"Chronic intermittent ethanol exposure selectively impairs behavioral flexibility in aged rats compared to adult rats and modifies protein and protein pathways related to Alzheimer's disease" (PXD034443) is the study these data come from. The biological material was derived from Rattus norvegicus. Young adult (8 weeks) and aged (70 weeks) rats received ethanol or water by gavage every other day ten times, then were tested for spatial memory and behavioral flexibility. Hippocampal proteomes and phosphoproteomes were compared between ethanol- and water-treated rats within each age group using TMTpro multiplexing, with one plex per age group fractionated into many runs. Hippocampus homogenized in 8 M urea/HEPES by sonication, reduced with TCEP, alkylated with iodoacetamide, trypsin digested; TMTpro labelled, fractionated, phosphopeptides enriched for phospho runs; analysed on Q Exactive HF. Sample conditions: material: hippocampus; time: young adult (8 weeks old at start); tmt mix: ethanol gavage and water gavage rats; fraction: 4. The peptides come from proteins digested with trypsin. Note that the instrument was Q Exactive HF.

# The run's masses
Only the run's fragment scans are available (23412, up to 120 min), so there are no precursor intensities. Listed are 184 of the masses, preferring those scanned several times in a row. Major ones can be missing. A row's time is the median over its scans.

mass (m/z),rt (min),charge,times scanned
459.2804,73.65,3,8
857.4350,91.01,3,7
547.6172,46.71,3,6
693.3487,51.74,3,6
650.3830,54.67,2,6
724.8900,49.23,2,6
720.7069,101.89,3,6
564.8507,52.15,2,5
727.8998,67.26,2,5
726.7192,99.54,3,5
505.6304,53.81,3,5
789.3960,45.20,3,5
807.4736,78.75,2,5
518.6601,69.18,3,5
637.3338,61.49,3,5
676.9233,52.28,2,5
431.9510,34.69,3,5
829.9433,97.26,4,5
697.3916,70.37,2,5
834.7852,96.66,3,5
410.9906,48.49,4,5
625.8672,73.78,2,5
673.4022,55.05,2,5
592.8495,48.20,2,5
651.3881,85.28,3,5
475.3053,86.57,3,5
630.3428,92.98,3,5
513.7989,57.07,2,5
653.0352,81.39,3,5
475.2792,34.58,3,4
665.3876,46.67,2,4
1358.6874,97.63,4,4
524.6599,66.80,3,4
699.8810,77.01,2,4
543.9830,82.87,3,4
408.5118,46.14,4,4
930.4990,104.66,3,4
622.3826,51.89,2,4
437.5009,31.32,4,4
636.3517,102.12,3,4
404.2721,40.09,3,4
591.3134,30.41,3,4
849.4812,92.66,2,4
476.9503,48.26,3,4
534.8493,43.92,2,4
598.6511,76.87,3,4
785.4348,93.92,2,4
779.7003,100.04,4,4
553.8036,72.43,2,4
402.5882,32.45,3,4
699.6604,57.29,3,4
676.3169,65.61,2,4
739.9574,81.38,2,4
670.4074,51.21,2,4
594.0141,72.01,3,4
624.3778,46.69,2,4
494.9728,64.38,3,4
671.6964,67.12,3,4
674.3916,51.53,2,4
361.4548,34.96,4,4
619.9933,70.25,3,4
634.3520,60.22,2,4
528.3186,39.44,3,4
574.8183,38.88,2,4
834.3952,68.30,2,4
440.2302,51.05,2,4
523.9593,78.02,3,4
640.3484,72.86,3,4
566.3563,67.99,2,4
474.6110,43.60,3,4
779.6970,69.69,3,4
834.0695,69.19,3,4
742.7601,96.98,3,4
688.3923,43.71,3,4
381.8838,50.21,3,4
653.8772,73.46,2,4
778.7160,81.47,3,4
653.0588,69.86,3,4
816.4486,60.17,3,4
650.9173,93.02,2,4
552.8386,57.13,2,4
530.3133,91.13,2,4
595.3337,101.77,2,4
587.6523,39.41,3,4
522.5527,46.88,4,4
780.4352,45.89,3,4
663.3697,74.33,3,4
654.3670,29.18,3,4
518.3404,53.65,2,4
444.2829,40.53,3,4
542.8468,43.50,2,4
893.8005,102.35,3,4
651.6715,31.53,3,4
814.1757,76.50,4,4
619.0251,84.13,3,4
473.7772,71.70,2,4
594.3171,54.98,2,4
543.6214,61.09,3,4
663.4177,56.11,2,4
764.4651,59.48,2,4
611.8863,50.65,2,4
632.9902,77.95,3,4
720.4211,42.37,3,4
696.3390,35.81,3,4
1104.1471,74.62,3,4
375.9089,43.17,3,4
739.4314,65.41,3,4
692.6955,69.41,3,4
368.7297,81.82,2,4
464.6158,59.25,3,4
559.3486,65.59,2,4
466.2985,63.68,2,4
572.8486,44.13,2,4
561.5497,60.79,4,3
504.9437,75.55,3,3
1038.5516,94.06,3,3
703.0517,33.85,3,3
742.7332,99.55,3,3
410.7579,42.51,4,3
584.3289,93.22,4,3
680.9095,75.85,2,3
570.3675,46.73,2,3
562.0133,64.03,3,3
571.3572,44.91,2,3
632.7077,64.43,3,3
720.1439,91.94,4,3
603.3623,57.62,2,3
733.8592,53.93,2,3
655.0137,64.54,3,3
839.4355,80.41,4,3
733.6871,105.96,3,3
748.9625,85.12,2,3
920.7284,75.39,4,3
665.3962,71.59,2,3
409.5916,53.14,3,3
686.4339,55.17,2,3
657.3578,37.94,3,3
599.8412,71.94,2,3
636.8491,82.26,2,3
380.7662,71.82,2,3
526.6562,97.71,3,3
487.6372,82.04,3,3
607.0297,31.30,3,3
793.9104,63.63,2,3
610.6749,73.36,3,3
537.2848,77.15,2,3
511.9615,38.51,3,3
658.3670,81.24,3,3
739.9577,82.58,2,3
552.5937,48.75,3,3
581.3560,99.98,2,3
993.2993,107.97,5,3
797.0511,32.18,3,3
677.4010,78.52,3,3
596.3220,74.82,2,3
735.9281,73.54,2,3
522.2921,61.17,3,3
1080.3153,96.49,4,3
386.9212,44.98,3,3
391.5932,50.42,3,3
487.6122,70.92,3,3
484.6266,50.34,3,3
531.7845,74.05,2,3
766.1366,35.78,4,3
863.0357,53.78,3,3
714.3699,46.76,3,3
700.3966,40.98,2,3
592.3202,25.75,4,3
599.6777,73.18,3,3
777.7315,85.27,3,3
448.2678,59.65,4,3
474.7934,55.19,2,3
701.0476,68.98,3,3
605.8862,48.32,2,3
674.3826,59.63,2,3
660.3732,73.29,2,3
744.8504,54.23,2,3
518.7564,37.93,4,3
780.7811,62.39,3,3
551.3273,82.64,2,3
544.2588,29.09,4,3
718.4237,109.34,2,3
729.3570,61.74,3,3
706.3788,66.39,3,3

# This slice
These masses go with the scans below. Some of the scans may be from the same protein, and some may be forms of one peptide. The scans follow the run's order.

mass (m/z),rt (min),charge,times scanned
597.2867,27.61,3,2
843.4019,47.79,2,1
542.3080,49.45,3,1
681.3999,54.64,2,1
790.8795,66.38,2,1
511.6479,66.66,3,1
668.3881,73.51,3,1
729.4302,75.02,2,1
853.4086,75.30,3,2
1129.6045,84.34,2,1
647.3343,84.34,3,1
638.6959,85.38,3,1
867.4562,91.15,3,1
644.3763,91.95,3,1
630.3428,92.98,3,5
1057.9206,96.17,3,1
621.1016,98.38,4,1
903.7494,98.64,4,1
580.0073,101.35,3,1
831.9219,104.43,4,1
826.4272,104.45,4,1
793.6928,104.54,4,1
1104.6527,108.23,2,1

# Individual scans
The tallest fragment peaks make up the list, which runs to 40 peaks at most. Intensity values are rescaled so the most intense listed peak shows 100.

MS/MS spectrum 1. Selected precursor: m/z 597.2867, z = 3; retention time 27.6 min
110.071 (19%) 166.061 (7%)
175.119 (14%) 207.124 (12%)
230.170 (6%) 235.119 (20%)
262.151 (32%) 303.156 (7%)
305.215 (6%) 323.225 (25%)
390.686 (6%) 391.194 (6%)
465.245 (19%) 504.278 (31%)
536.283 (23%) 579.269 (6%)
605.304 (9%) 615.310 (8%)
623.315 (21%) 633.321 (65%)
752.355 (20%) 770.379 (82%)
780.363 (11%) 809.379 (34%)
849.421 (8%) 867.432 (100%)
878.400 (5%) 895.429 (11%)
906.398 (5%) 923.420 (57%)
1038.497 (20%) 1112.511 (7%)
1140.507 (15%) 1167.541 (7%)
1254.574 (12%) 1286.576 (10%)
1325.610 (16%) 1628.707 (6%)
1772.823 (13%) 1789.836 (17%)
Assigned peaks: 110.071 [imm H]; 175.119 [y1]; 207.124 [int. PH-CO]; 235.119 [int. PH]; 262.151 [y2]; 305.215 [tag ion]; 391.194 [y3]; 465.245 [b1]; 504.278 [y4]; 536.283 [b2]; 579.269 [b8^2+]; 605.304 [b3-H2O]; 615.310 [y5-H2O]; 623.315 [b3]; 633.321 [y5]; 752.355 [b4]; 770.379 [y6]; 809.379 [b5]; 849.421 [y7-H2O]; 867.432 [y7]; 895.429 [precursor^2+]; 906.398 [b6-NH3]; 923.420 [b6]; 1038.497 [y9]; 1140.507 [b8-NH3]; 1167.541 [y10]; 1254.574 [y11]; 1286.576 [b9]; 1325.610 [y12]; 1789.836 [precursor]
Top candidate: [TMTpro]-C[Carbamidomethyl]ASEGNPHELESR (confidence 0.99)
Source protein: Striatin 4 (Strn4, A0A8I6AK86)

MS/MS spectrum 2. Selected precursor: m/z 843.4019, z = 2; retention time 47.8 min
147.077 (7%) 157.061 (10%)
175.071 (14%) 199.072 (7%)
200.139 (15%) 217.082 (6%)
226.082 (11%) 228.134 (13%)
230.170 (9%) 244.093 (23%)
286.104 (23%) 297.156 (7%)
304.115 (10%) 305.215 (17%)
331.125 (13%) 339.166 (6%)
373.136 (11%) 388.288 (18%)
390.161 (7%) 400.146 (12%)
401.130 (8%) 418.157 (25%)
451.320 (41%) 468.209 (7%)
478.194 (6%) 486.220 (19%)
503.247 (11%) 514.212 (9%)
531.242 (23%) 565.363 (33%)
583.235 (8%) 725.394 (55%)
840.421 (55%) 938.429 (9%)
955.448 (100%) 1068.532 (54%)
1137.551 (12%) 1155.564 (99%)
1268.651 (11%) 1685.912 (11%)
Assigned peaks: 147.077 [a2]; 157.061 [b2-H2O]; 175.071 [b2]; 199.072 [int. SE-H2O]; 200.139 [int. NL-CO]; 217.082 [int. SE]; 226.082 [int. EN-H2O]; 228.134 [int. NL]; 244.093 [int. EN]; 286.104 [b3-H2O]; 304.115 [b3]; 305.215 [tag ion]; 331.125 [int. SEN]; 390.161 [a4]; 400.146 [b4-H2O]; 401.130 [b4-NH3]; 418.157 [b4]; 451.320 [y1]; 503.247 [a5]; 514.212 [b5-NH3]; 531.242 [b5]; 565.363 [y2]; 725.394 [y3]; 840.421 [y4]; 938.429 [y5-NH3]; 955.448 [y5]; 1068.532 [y6]; 1137.551 [y7-H2O]; 1155.564 [y7]; 1268.651 [y8]
Top candidate: SSENLSLDDC[Carbamidomethyl]NK[TMTpro] (confidence 0.99)
Source protein: MAP7 domain-containing protein 2 (Map7d2, D4A4L4)

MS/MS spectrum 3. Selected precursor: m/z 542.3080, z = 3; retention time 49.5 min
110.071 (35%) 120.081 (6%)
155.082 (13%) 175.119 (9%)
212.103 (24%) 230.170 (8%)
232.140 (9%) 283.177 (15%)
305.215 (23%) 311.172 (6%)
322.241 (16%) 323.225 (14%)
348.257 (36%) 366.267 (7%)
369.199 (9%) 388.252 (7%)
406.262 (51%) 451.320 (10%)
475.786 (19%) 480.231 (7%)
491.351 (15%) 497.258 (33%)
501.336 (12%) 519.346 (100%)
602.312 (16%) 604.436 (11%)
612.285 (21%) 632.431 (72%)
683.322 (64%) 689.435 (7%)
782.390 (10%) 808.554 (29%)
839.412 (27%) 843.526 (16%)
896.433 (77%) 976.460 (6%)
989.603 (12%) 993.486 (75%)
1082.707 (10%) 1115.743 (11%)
Assigned peaks: 110.071 [imm H]; 155.082 [int. PG]; 175.119 [y1]; 212.103 [int. PGG]; 232.140 [y2]; 305.215 [tag ion]; 311.172 [int. PGGV]; 369.199 [y3]; 406.262 [b1]; 480.231 [y4-NH3]; 491.351 [a2]; 497.258 [y4]; 501.336 [b2-H2O]; 519.346 [b2]; 604.436 [a3]; 612.285 [y5]; 632.431 [b3]; 683.322 [y6]; 782.390 [y7]; 839.412 [y8]; 843.526 [b6]; 896.433 [y9]; 976.460 [y10-NH3]; 993.486 [y10]
Top candidate: [TMTpro]-TILPGGVADQHGR (confidence 0.99)
Source protein: Multiple PDZ domain protein (Mpdz, O55164)

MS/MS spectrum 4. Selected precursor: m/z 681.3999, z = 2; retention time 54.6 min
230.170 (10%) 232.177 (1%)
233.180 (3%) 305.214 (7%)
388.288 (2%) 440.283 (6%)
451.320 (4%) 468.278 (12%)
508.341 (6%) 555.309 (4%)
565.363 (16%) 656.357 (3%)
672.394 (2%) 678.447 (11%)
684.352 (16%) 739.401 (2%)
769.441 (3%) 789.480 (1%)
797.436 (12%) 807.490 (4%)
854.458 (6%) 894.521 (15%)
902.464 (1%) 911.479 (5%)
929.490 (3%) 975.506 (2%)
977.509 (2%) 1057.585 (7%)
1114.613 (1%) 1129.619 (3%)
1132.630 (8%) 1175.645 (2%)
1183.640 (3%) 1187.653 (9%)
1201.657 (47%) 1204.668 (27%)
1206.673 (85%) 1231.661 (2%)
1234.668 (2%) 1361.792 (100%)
Assigned peaks: 305.214 [tag ion]; 440.283 [a1]; 451.320 [y1]; 468.278 [b1]; 508.341 [y2]; 555.309 [b2]; 565.363 [y3]; 656.357 [a3]; 672.394 [precursor-H2O^2+]; 678.447 [y4]; 684.352 [b3]; 769.441 [a4]; 789.480 [y5-H2O]; 797.436 [b4]; 807.490 [y5]; 854.458 [b5]; 894.521 [y6]; 911.479 [b6]; 1361.792 [precursor]
Top candidate: [TMTpro]-YSELGGK[TMTpro] (confidence 0.99)
Source protein: Synaptotagmin-1 (Syt1, P21707)

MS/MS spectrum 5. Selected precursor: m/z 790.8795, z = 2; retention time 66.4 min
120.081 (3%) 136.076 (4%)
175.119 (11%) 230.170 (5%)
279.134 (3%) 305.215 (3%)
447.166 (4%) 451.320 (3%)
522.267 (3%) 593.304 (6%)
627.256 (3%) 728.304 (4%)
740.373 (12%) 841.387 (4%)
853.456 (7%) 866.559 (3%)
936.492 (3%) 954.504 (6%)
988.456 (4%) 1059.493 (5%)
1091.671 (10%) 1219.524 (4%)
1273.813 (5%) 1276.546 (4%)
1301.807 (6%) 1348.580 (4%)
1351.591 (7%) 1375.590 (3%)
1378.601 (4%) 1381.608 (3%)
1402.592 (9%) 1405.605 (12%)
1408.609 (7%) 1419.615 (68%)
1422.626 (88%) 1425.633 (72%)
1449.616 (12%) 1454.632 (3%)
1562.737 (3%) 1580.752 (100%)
Assigned peaks: 120.081 [imm F]; 136.076 [imm Y]; 175.119 [y1]; 305.215 [tag ion]; 447.166 [y3-NH3]; 522.267 [b2]; 593.304 [b3]; 627.256 [y4]; 728.304 [y5]; 740.373 [b4]; 841.387 [y6]; 853.456 [b5]; 936.492 [b6-H2O]; 954.504 [b6]; 988.456 [y7]; 1059.493 [y8]; 1219.524 [y9]; 1580.752 [precursor]
Top candidate: [TMTpro]-GC[Carbamidomethyl]AFLTYC[Carbamidomethyl]ER (confidence 0.99)
Source protein: CUGBP Elav-like family member 4 (Celf4, A0A8I5ZKE7)

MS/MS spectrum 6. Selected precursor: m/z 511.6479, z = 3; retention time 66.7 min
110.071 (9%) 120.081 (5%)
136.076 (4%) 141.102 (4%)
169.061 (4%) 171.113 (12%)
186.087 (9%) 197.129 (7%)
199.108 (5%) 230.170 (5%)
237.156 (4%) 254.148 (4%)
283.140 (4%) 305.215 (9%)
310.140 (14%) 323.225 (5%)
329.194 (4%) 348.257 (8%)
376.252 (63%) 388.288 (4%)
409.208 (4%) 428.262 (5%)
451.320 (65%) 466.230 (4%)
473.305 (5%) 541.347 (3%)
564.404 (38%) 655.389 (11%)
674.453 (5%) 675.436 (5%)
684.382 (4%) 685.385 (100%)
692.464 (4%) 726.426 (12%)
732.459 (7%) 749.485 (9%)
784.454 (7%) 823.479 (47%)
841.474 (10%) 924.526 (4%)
Assigned peaks: 186.087 [int. GQ]; 305.215 [tag ion]; 310.140 [int. PPD]; 348.257 [a1]; 376.252 [b1]; 409.208 [int. PPDV]; 451.320 [y1]; 466.230 [int. PPDVG]; 473.305 [b2]; 564.404 [y2]; 674.453 [y3-H2O]; 675.436 [y3-NH3]; 685.385 [b4]; 692.464 [y3]; 732.459 [y4-NH3]; 749.485 [y4]; 784.454 [b5]; 841.474 [b6]
Top candidate: [TMTpro]-APPDVGQLK[TMTpro] (confidence 0.99)
Source protein: Trafficking kinesin-binding protein 2 (Trak2, Q8R2H7)

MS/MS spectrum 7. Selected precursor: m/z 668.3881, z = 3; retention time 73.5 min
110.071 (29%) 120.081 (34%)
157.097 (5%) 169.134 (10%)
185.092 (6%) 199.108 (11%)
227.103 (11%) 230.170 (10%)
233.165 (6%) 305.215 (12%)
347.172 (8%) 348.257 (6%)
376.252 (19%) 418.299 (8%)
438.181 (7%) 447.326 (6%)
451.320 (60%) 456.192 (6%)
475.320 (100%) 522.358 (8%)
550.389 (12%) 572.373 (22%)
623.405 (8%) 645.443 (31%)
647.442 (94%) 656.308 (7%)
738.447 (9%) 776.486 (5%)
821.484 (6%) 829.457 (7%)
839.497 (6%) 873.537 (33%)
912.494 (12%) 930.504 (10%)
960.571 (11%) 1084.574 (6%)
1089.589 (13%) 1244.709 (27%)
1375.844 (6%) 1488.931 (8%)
Assigned peaks: 157.097 [int. SP-CO]; 185.092 [int. SP]; 199.108 [int. PE-CO]; 227.103 [int. PE]; 305.215 [tag ion]; 348.257 [a1]; 376.252 [b1]; 447.326 [a2]; 451.320 [y1]; 456.192 [int. PPC[Carbamidomethyl]T]; 475.320 [b2]; 550.389 [y2]; 572.373 [b3]; 647.442 [y3]; 656.308 [int. PPC[Carbamidomethyl]TIS]; 776.486 [y4]; 829.457 [b5]; 873.537 [y5]; 912.494 [b6-H2O]; 930.504 [b6]; 960.571 [y6]
Top candidate: [TMTpro]-AVPPC[Carbamidomethyl]TISPEPVK[TMTpro] (confidence 0.99)
Source protein: Microtubule-associated protein 4 (Map4, Q5M7W5)

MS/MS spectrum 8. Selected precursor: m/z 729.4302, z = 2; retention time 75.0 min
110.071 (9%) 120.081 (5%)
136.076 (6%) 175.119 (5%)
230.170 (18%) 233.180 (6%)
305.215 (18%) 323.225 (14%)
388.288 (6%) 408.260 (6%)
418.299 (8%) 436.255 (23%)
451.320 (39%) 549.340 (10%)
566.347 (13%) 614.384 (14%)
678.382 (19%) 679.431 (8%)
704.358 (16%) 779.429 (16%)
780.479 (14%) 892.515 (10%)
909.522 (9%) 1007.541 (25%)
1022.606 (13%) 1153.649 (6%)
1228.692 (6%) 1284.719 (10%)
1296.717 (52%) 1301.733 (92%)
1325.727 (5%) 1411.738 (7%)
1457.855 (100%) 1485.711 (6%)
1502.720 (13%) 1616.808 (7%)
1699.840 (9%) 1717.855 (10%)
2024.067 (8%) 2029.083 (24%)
Assigned peaks: 305.215 [tag ion]; 408.260 [a1]; 436.255 [b1]; 451.320 [y1]; 549.340 [b2]; 566.347 [y2]; 678.382 [b3]; 679.431 [y3]; 779.429 [b4]; 780.479 [y4]; 892.515 [b5]; 909.522 [y5]; 1007.541 [b6]; 1022.606 [y6]; 1457.855 [precursor]
Top candidate: [TMTpro]-MLETIDK[TMTpro] (confidence 0.99)
Source protein: Multiple PDZ domain protein (Mpdz, O55164)

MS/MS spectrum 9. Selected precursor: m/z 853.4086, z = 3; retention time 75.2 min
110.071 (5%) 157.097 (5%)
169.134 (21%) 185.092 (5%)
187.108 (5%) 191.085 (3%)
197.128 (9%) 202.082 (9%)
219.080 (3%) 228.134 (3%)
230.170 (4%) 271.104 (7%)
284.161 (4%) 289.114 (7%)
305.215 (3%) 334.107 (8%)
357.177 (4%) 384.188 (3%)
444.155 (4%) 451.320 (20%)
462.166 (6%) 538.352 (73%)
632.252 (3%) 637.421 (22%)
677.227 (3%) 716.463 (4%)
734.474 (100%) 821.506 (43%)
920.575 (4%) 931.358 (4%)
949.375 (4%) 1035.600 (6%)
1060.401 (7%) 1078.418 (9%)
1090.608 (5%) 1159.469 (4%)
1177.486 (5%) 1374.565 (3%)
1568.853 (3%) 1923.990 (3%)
Assigned peaks: 157.097 [int. SP-CO]; 169.134 [int. PV-CO]; 185.092 [int. SP]; 187.108 [int. VS]; 191.085 [int. SM-CO]; 197.128 [int. PV]; 202.082 [b2]; 219.080 [int. SM]; 228.134 [int. VQ]; 271.104 [b3-H2O]; 284.161 [int. VSP]; 289.114 [b3]; 305.215 [tag ion]; 334.107 [int. SMD]; 357.177 [int. EVQ]; 384.188 [b4-H2O]; 451.320 [y1]; 462.166 [int. QSMD]; 538.352 [y2]; 632.252 [b6]; 637.421 [y3]; 716.463 [y4-H2O]; 734.474 [y4]; 821.506 [y5]; 920.575 [y6]; 931.358 [b9-H2O]; 949.375 [b9]; 1035.600 [y7]; 1060.401 [b10-H2O]; 1078.418 [b10]; 1159.469 [b11-H2O]; 1177.486 [b11]; 1374.565 [b13-H2O]
Top candidate: SNSLDDSTEEVQSMDVSPVSK[TMTpro] (confidence 0.99)
Source protein: MAP7 domain-containing protein 2 (Map7d2, D4A4L4)

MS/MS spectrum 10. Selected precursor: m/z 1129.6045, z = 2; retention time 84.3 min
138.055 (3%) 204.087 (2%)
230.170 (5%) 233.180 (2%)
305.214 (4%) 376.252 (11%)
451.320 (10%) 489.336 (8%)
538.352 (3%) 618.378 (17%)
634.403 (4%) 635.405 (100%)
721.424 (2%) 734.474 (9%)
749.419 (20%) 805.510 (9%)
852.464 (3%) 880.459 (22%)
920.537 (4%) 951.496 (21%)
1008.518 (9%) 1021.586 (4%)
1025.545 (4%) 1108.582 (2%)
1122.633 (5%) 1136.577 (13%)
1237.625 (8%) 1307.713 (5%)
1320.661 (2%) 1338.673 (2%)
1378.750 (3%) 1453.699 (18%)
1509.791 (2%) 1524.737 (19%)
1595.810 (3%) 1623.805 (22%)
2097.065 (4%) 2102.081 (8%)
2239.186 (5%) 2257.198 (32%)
Assigned peaks: 305.214 [tag ion]; 376.252 [b1]; 451.320 [y1]; 489.336 [b2]; 538.352 [y2]; 618.378 [b3]; 635.405 [y3]; 721.424 [a4]; 734.474 [y4]; 749.419 [b4]; 805.510 [y5]; 852.464 [a5]; 880.459 [b5]; 920.537 [y6]; 951.496 [b6]; 1008.518 [b7]; 1021.586 [y7]; 1108.582 [a8]; 1122.633 [y8]; 1136.577 [b8]; 1237.625 [b9]; 1307.713 [y10]; 1320.661 [b10-H2O]; 1338.673 [b10]; 1378.750 [y11]; 1453.699 [b11]; 1509.791 [y12]; 1524.737 [b12]; 1595.810 [a13]; 1623.805 [b13]
Top candidate: [TMTpro]-ALEMMAGQTTDAVPSK[TMTpro] (confidence 0.99)
Source protein: Microtubule-associated protein 4 (Map4, Q5M7W5)

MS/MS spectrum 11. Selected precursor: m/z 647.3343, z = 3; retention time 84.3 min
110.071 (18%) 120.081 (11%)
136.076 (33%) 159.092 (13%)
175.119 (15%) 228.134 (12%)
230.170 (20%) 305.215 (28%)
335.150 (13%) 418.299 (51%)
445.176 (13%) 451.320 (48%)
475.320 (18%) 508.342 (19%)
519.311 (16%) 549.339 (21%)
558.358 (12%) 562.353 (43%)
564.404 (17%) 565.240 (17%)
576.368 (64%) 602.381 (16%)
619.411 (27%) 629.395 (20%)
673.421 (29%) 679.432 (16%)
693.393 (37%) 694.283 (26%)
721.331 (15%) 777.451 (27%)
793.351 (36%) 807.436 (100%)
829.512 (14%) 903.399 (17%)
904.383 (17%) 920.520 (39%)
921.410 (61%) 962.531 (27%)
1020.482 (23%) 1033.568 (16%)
Assigned peaks: 175.119 [y1]; 228.134 [int. NL]; 305.215 [tag ion]; 335.150 [y2]; 562.353 [b3]; 565.240 [y4]; 693.393 [b4]; 694.283 [y5]; 793.351 [y6]; 807.436 [b5]; 903.399 [y7-H2O]; 904.383 [y7-NH3]; 920.520 [b6]; 921.410 [y7]; 1020.482 [y8]
Top candidate: [TMTpro]-SLGMNLVQVETEC[Carbamidomethyl]R (confidence 0.98)
Source protein: Coiled-coil domain-containing protein 22 (Ccdc22, P86182)

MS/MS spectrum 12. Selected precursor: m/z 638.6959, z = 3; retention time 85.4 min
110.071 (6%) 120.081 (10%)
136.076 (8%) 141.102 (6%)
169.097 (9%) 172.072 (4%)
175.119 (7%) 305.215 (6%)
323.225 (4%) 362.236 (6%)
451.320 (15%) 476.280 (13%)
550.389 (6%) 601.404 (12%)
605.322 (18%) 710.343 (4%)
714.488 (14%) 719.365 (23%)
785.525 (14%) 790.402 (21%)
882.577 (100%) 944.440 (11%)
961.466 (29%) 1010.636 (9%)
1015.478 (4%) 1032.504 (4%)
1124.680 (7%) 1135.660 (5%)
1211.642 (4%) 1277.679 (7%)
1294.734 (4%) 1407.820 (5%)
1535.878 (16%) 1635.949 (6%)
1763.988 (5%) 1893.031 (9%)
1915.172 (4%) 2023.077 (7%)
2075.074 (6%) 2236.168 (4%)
Assigned peaks: 141.102 [int. AP-CO]; 169.097 [int. AP]; 172.072 [int. NG]; 175.119 [y1]; 305.215 [tag ion]; 362.236 [b1]; 476.280 [b2]; 601.404 [y5]; 605.322 [b3]; 714.488 [y6]; 719.365 [b4]; 785.525 [y7]; 790.402 [b5]; 882.577 [y8]; 944.440 [b7-NH3]; 961.466 [b7]; 1010.636 [y10]; 1015.478 [b8-NH3]; 1032.504 [b8]; 1124.680 [y11]
Top candidate: [TMTpro]-GNENANGAPAITLLVR (confidence 0.99)
Source protein: FACT complex subunit (Supt16h, D4A4J0)

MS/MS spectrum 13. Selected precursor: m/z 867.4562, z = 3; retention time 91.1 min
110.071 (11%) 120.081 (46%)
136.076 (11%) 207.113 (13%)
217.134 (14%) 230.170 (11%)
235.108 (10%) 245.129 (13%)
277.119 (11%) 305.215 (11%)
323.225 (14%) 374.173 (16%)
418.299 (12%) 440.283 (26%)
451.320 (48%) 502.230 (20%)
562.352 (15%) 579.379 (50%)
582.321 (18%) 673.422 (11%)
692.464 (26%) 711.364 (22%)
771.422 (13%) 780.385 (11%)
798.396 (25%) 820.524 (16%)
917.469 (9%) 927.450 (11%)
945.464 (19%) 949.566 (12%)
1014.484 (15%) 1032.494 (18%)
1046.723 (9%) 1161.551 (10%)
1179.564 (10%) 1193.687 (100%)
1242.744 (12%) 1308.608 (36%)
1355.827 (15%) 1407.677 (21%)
Assigned peaks: 120.081 [imm F]; 136.076 [imm Y]; 207.113 [int. SF-CO]; 217.134 [int. PF-CO]; 235.108 [int. SF]; 245.129 [int. PF]; 277.119 [int. FE]; 305.215 [tag ion]; 374.173 [int. PFE]; 440.283 [a1]; 451.320 [y1]; 502.230 [int. PFEQ]; 562.352 [y2-NH3]; 579.379 [y2]; 582.321 [b2]; 692.464 [y3]; 711.364 [b3]; 780.385 [b4-H2O]; 798.396 [b4]; 820.524 [y4]; 917.469 [a5]; 927.450 [b5-H2O]; 945.464 [b5]; 949.566 [y5]; 1014.484 [b6-H2O]; 1032.494 [b6]; 1161.551 [b7-H2O]; 1179.564 [b7]; 1193.687 [y7]; 1308.608 [b8]; 1407.677 [b9]
Top candidate: [TMTpro]-YNESFSFEVPFEQIQK[TMTpro] (confidence 0.99)
Source protein: Synaptotagmin-1 (Syt1, P21707)

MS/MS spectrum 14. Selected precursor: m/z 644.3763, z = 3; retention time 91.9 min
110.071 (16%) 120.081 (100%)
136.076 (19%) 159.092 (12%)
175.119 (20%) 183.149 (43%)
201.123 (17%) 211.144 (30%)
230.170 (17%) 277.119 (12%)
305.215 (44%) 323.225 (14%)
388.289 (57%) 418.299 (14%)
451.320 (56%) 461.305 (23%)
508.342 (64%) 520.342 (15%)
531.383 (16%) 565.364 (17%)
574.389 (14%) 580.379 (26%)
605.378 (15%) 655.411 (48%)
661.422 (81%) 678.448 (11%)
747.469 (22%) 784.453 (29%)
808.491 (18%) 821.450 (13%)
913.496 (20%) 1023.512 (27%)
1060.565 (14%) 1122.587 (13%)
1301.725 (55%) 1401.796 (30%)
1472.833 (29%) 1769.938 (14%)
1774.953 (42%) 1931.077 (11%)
Assigned peaks: 120.081 [imm F]; 201.123 [a2]; 305.215 [tag ion]; 451.320 [y1]; 508.342 [y2]; 655.411 [y3]; 661.422 [b3]; 784.453 [y4]; 913.496 [y5]; 1060.565 [y6]
Top candidate: DLK[TMTpro]PLFEEFGK[TMTpro] (confidence 0.99)
Source protein: CUGBP Elav-like family member 4 (Celf4, A0A8I5ZKE7)

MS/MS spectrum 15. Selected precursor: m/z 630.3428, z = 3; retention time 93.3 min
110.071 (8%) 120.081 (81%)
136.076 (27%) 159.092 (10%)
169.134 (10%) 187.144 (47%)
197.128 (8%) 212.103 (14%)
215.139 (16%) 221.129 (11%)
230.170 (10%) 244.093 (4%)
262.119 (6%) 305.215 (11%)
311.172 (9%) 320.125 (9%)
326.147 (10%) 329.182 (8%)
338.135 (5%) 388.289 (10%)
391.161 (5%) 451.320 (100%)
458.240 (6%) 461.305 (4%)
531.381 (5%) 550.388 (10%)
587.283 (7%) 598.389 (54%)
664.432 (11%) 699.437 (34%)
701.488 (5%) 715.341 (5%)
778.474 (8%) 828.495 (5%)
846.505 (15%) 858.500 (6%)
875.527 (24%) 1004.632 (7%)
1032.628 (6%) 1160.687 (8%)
Assigned peaks: 120.081 [imm F]; 187.144 [a2]; 197.128 [b2-H2O]; 212.103 [int. NP]; 215.139 [b2]; 244.093 [int. NE]; 262.119 [int. FN]; 305.215 [tag ion]; 311.172 [b3-H2O]; 329.182 [b3]; 391.161 [int. FNE]; 451.320 [y1]; 458.240 [int. NPVF]; 587.283 [int. PVFNE]; 598.389 [y2]; 699.437 [y3]; 715.341 [int. PVFNEQ]; 828.495 [y4-H2O]; 846.505 [y4]
Top candidate: TLNPVFNEQFTFK[TMTpro] (confidence 0.99)
Source protein: Synaptotagmin-1 (Syt1, P21707)

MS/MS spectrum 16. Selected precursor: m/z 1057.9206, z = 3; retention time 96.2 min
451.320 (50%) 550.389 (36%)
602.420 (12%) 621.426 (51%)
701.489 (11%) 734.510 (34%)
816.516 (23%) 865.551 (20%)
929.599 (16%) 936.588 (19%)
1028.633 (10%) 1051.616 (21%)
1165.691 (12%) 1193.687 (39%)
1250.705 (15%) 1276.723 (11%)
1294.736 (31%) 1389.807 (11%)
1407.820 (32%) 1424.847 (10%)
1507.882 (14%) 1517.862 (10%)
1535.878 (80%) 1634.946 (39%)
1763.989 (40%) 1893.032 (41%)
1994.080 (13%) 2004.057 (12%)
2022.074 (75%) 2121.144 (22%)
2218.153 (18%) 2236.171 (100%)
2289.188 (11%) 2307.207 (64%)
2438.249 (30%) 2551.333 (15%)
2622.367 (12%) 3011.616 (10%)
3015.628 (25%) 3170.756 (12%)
Assigned peaks: 451.320 [y1]; 550.389 [y2]; 621.426 [y3]; 734.510 [y4]; 865.551 [y5]; 936.588 [y6]; 1051.616 [y7]; 1165.691 [a7]; 1193.687 [b7]; 1276.723 [b8-H2O]; 1294.736 [b8]; 1389.807 [b9-H2O]; 1407.820 [b9]; 1507.882 [a10]; 1517.862 [b10-H2O]; 1535.878 [b10]; 1634.946 [b11]; 1763.989 [b12]; 1893.032 [b13]; 1994.080 [a14]; 2004.057 [b14-H2O]; 2022.074 [b14]; 2121.144 [b15]; 2218.153 [b16-H2O]; 2236.171 [b16]; 2289.188 [b17-H2O]; 2307.207 [b17]; 2438.249 [b18]; 2551.333 [b19]; 2622.367 [b20]
Top candidate: [TMTpro]-RPIAQWHTLQVEEEVDAMLAVK[TMTpro] (confidence 0.99)
Source protein: Synaptotagmin-1 (Syt1, P21707)

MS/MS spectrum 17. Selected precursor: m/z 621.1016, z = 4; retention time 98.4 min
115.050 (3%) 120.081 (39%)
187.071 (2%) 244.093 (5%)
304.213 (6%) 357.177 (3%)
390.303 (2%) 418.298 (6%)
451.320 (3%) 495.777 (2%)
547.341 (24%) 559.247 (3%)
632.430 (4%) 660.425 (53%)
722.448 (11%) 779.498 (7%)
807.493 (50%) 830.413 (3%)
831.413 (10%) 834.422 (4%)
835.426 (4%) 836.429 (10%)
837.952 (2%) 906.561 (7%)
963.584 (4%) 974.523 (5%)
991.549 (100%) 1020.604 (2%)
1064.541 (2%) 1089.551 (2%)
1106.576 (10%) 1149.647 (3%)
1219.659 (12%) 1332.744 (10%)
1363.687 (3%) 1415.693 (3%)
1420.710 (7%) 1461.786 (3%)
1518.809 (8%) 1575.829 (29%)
Assigned peaks: 115.050 [int. GG]; 120.081 [imm F]; 187.071 [int. GE]; 244.093 [int. GGE]; 304.213 [y2^2+]; 357.177 [int. GGEL]; 390.303 [a1]; 418.298 [b1]; 451.320 [y1]; 547.341 [b2]; 632.430 [a3]; 660.425 [b3]; 722.448 [y3]; 779.498 [a4]; 807.493 [b4]; 837.952 [y13^2+]; 906.561 [b5]; 963.584 [b6]; 974.523 [y6-NH3]; 991.549 [y6]; 1020.604 [b7]; 1089.551 [y7-NH3]; 1106.576 [y7]; 1149.647 [b8]; 1219.659 [y8]; 1332.744 [y9]; 1461.786 [y10]; 1518.809 [y11]; 1575.829 [y12]
Top candidate: [TMTpro]-IELFVGGELIDPGDDRK[TMTpro] (confidence 0.99)
Source protein: ubiquitinyl hydrolase 1 (Usp9x, A0A0G2K2C7)

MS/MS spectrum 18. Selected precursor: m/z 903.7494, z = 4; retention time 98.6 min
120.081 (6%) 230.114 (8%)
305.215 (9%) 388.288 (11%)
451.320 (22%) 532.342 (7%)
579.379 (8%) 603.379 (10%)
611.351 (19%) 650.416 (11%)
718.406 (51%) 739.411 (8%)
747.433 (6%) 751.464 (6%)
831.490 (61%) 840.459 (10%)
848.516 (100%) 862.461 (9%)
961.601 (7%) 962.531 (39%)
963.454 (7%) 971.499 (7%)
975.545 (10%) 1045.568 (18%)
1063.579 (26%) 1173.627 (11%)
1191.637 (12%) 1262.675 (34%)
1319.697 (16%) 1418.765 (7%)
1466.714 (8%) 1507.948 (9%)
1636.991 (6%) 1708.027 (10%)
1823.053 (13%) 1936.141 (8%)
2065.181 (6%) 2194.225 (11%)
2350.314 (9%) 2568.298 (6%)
Assigned peaks: 230.114 [int. TQ]; 305.215 [tag ion]; 451.320 [y1]; 532.342 [b2]; 579.379 [y2]; 603.379 [b3]; 650.416 [y3]; 718.406 [b4]; 747.433 [int. AENK[TMTpro]]; 751.464 [y4]; 831.490 [b5]; 848.516 [y5]; 961.601 [y6]; 962.531 [b6]; 1045.568 [b7-H2O]; 1063.579 [b7]; 1173.627 [b8-H2O]; 1191.637 [b8]; 1262.675 [b9]; 1319.697 [b10]; 1418.765 [b11]; 1507.948 [y8]; 1636.991 [y9]; 1708.027 [y10]; 1823.053 [y11]; 1936.141 [y12]; 2065.181 [y13]; 2194.225 [y14]; 2350.314 [y16]
Top candidate: [TMTpro]-NIADLMTQAGVEELDAENK[TMTpro]IPTAQK[TMTpro] (confidence 0.99)
Source protein: Heat shock factor-binding protein 1 (Hsbp1, Q8K3X8)

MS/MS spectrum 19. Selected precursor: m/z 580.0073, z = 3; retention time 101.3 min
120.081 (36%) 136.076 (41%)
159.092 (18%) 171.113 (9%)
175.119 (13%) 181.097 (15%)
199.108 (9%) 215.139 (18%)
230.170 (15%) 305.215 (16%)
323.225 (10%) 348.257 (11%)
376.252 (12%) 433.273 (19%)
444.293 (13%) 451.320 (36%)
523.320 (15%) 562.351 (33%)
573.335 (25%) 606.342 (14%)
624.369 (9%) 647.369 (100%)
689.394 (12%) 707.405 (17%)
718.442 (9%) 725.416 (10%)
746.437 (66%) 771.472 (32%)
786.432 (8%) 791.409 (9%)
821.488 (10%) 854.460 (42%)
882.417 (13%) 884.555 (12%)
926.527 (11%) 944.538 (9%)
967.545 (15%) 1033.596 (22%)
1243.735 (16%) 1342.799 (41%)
Assigned peaks: 120.081 [imm F]; 175.119 [y1]; 305.215 [tag ion]; 348.257 [a1]; 376.252 [b1]; 444.293 [y4]; 523.320 [b2]; 573.335 [y5]; 624.369 [b3]; 707.405 [b4-H2O]; 725.416 [b4]; 771.472 [y7]; 854.460 [b5]; 884.555 [y8]; 967.545 [b6]
Top candidate: [TMTpro]-AFTTELVVEAVVR (confidence 0.99)
Source protein: Coiled-coil domain-containing protein 22 (Ccdc22, P86182)

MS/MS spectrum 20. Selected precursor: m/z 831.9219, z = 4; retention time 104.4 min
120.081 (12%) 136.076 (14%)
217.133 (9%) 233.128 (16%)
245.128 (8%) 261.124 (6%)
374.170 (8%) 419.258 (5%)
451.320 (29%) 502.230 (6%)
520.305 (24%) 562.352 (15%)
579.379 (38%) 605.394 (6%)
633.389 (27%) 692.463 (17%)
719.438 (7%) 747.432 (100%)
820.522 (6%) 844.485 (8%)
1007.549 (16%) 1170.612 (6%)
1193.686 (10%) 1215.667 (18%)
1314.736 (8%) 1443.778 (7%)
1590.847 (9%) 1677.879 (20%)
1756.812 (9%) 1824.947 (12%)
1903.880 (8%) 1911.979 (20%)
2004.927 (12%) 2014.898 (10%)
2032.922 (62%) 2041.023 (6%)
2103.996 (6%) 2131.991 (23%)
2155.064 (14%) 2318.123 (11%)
Compared with scan 13, this peptide measures about 724.31 Da heavier. Recurring here: scan 13's y1, y2, y3, y4 and y7. Moved by the same mass: that scan's b8 to 2032.922 (b14 here), b9 to 2131.991 (b15 here).
Assigned peaks: 120.081 [imm F]; 136.076 [imm Y]; 217.133 [int. PF-CO]; 233.128 [int. PY-CO]; 245.128 [int. PF]; 261.124 [int. PY]; 374.170 [int. PFE]; 419.258 [b1]; 451.320 [y1]; 502.230 [int. PFEQ]; 520.305 [b2]; 562.352 [y2-NH3]; 579.379 [y2]; 605.394 [a3]; 633.389 [b3]; 692.463 [y3]; 719.438 [a4]; 747.432 [b4]; 820.522 [y4]; 844.485 [b5]; 1007.549 [b6]; 1170.612 [b7]; 1193.686 [y7]; 1443.778 [y9]; 1590.847 [y10]; 1677.879 [y11]; 1824.947 [y12]; 1911.979 [y13]; 2004.927 [a14]; 2014.898 [b14-H2O]; 2032.922 [b14]; 2041.023 [y14]; 2103.996 [a15]; 2131.991 [b15]; 2155.064 [y15]; 2318.123 [y16]
Top candidate: [TMTpro]-NTLNPYYNESFSFEVPFEQIQK[TMTpro] plus a sodium ion in place of a proton (+21.982 Da), site not determined (confidence 0.90)
Source protein: Synaptotagmin-1 (Syt1, P21707)

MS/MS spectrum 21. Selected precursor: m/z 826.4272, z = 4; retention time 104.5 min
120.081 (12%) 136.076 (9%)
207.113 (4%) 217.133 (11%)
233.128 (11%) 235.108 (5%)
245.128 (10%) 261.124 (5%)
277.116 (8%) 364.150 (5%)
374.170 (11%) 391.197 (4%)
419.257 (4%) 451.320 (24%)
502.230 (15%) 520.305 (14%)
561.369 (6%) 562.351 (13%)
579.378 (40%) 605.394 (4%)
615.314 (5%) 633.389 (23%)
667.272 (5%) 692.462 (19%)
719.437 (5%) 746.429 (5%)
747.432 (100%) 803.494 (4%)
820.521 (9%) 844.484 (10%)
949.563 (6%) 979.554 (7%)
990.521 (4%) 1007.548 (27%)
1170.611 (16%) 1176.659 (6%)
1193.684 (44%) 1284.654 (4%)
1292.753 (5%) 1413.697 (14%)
Against scan 20, this peptide measures about 21.98 Da lighter. The peaks in common include scan 20's b5, b6, b7, y1, y2, y3, y4 and y7.
Assigned peaks: 120.081 [imm F]; 136.076 [imm Y]; 207.113 [int. SF-CO]; 217.133 [int. PF-CO]; 233.128 [int. PY-CO]; 235.108 [int. SF]; 245.128 [int. PF]; 261.124 [int. PY]; 277.116 [int. FE]; 364.150 [int. ESF]; 374.170 [int. PFE]; 419.257 [b1]; 451.320 [y1]; 502.230 [int. PFEQ]; 520.305 [b2]; 561.369 [y2-H2O]; 562.351 [y2-NH3]; 579.378 [y2]; 605.394 [a3]; 615.314 [int. PFEQI]; 633.389 [b3]; 667.272 [int. PYYNE]; 692.462 [y3]; 719.437 [a4]; 747.432 [b4]; 803.494 [y4-NH3]; 820.521 [y4]; 844.484 [b5]; 949.563 [y5]; 979.554 [a6]; 990.521 [b6-NH3]; 1007.548 [b6]; 1170.611 [b7]; 1176.659 [y7-NH3]; 1193.684 [y7]; 1284.654 [b8]; 1292.753 [y8]; 1413.697 [b9]
Top candidate: [TMTpro]-NTLNPYYNESFSFEVPFEQIQK[TMTpro] (confidence 0.99)
Source protein: Synaptotagmin-1 (Syt1, P21707)

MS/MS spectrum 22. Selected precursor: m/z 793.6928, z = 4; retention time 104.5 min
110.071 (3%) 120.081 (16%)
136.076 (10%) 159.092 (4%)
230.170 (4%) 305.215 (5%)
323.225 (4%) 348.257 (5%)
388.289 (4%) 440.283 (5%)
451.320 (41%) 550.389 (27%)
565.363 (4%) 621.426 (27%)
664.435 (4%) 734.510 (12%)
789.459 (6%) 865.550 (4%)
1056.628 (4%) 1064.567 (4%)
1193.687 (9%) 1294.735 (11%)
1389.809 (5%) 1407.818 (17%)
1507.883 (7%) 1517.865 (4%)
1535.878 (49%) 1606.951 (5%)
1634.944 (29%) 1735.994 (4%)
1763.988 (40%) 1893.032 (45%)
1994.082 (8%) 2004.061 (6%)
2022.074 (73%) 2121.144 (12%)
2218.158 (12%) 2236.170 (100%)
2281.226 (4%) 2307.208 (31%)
The same neutral mass as scan 16, at another charge, but 8 min later. The peaks in common include that scan's b15, b16, b17, y1, y2, y3, y4 and y5.
Assigned peaks: 110.071 [imm H]; 159.092 [imm W]; 305.215 [tag ion]; 451.320 [y1]; 550.389 [y2]; 621.426 [y3]; 734.510 [y4]; 865.550 [y5]; 1056.628 [b6]; 1193.687 [b7]; 1294.735 [b8]; 1389.809 [b9-H2O]; 1407.818 [b9]; 1507.883 [a10]; 1517.865 [b10-H2O]; 1535.878 [b10]; 1606.951 [a11]; 1634.944 [b11]; 1735.994 [a12]; 1763.988 [b12]; 1893.032 [b13]; 1994.082 [a14]; 2004.061 [b14-H2O]; 2022.074 [b14]; 2121.144 [b15]; 2218.158 [b16-H2O]; 2236.170 [b16]; 2307.208 [b17]
Top candidate: [TMTpro]-RPIAQWHTLQVEEEVDAMLAVK[TMTpro] (confidence 0.99)
Source protein: Synaptotagmin-1 (Syt1, P21707)

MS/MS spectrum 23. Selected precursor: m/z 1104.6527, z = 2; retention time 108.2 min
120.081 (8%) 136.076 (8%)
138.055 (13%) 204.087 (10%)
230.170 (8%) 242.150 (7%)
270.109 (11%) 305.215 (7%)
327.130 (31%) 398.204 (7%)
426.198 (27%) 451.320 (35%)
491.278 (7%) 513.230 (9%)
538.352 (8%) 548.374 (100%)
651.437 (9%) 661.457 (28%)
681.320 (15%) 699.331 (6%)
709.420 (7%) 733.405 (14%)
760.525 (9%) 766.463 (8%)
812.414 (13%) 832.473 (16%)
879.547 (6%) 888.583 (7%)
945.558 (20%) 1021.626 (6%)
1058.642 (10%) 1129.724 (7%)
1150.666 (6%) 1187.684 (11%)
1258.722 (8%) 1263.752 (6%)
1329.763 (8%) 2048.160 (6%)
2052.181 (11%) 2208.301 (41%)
Assigned peaks: 305.215 [tag ion]; 451.320 [y1]; 491.278 [b2]; 538.352 [y2]; 651.437 [y3]; 733.405 [b4]; 766.463 [y4]; 832.473 [b5]; 879.547 [y5]; 945.558 [b6]; 1021.626 [y7]; 1058.642 [b7]; 1150.666 [y8]; 1187.684 [b8]; 1258.722 [b9]; 1263.752 [y9]; 1329.763 [b10]; 2208.301 [precursor]
Top candidate: [TMTpro]-GELEVLLEAAIDLSK[TMTpro] (confidence 0.99)
Source protein: ubiquitinyl hydrolase 1 (Usp9x, A0A0G2K2C7)

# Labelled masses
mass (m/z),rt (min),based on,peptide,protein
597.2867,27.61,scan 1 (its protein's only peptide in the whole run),[TMTpro]-C[Carbamidomethyl]ASEGNPHELESR,Strn4 (rests on one peptide)
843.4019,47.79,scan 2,SSENLSLDDC[Carbamidomethyl]NK[TMTpro],Map7d2
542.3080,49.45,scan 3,[TMTpro]-TILPGGVADQHGR,Mpdz
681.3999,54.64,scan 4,[TMTpro]-YSELGGK[TMTpro],Syt1
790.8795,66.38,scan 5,[TMTpro]-GC[Carbamidomethyl]AFLTYC[Carbamidomethyl]ER,Celf4
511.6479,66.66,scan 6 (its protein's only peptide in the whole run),[TMTpro]-APPDVGQLK[TMTpro],Trak2 (rests on one peptide)
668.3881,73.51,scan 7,[TMTpro]-AVPPC[Carbamidomethyl]TISPEPVK[TMTpro],Map4
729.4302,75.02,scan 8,[TMTpro]-MLETIDK[TMTpro],Mpdz
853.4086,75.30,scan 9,SNSLDDSTEEVQSMDVSPVSK[TMTpro],Map7d2
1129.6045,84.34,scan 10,[TMTpro]-ALEMMAGQTTDAVPSK[TMTpro],Map4
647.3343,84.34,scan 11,[TMTpro]-SLGMNLVQVETEC[Carbamidomethyl]R,Ccdc22
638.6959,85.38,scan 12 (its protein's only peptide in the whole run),[TMTpro]-GNENANGAPAITLLVR,Supt16h (rests on one peptide)
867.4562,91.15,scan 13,[TMTpro]-YNESFSFEVPFEQIQK[TMTpro],Syt1
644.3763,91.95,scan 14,DLK[TMTpro]PLFEEFGK[TMTpro],Celf4
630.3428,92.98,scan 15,TLNPVFNEQFTFK[TMTpro],Syt1
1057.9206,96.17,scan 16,[TMTpro]-RPIAQWHTLQVEEEVDAMLAVK[TMTpro],Syt1
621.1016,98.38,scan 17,[TMTpro]-IELFVGGELIDPGDDRK[TMTpro],Usp9x
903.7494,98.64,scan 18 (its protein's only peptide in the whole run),[TMTpro]-NIADLMTQAGVEELDAENK[TMTpro]IPTAQK[TMTpro],Hsbp1 (rests on one peptide)
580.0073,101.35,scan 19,[TMTpro]-AFTTELVVEAVVR,Ccdc22
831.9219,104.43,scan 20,[TMTpro]-NTLNPYYNESFSFEVPFEQIQK[TMTpro] + a sodium ion in place of a proton (+21.982 Da) (site open),Syt1
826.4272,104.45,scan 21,[TMTpro]-NTLNPYYNESFSFEVPFEQIQK[TMTpro],Syt1
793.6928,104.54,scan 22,[TMTpro]-RPIAQWHTLQVEEEVDAMLAVK[TMTpro],Syt1
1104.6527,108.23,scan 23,[TMTpro]-GELEVLLEAAIDLSK[TMTpro],Usp9x

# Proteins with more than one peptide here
- Scans 2 and 9: 2 peptides of MAP7 domain-containing protein 2 (Map7d2, D4A4L4). These scans cover residues 665-685 and 733-744 of its 763 residues.
- Scans 3 and 8: 2 peptides of Multiple PDZ domain protein (Mpdz, O55164). These scans cover residues 1-7 and 284-296 of its 2054 residues.
- Scans 4, 13, 15, 16, 20, 21 and 22: 5 peptides of Synaptotagmin-1 (Syt1, P21707). These scans cover residues 201-213, 216-222, 333-354 and 399-420 of its 421 residues.
- Scans 5 and 14: 2 peptides of CUGBP Elav-like family member 4 (Celf4, A0A8I5ZKE7). These scans cover residues 69-79 and 96-105 of its 486 residues.
- Scans 7 and 10: 2 peptides of Microtubule-associated protein 4 (Map4, Q5M7W5). These scans cover residues 240-255 and 592-604 of its 1057 residues.
- Scans 11 and 19: 2 peptides of Coiled-coil domain-containing protein 22 (Ccdc22, P86182). These scans cover residues 28-40 and 357-370 of its 627 residues.
- Scans 17 and 23: 2 peptides of ubiquitinyl hydrolase 1 (Usp9x, A0A0G2K2C7). These scans cover residues 92-106 and 937-953 of its 2559 residues.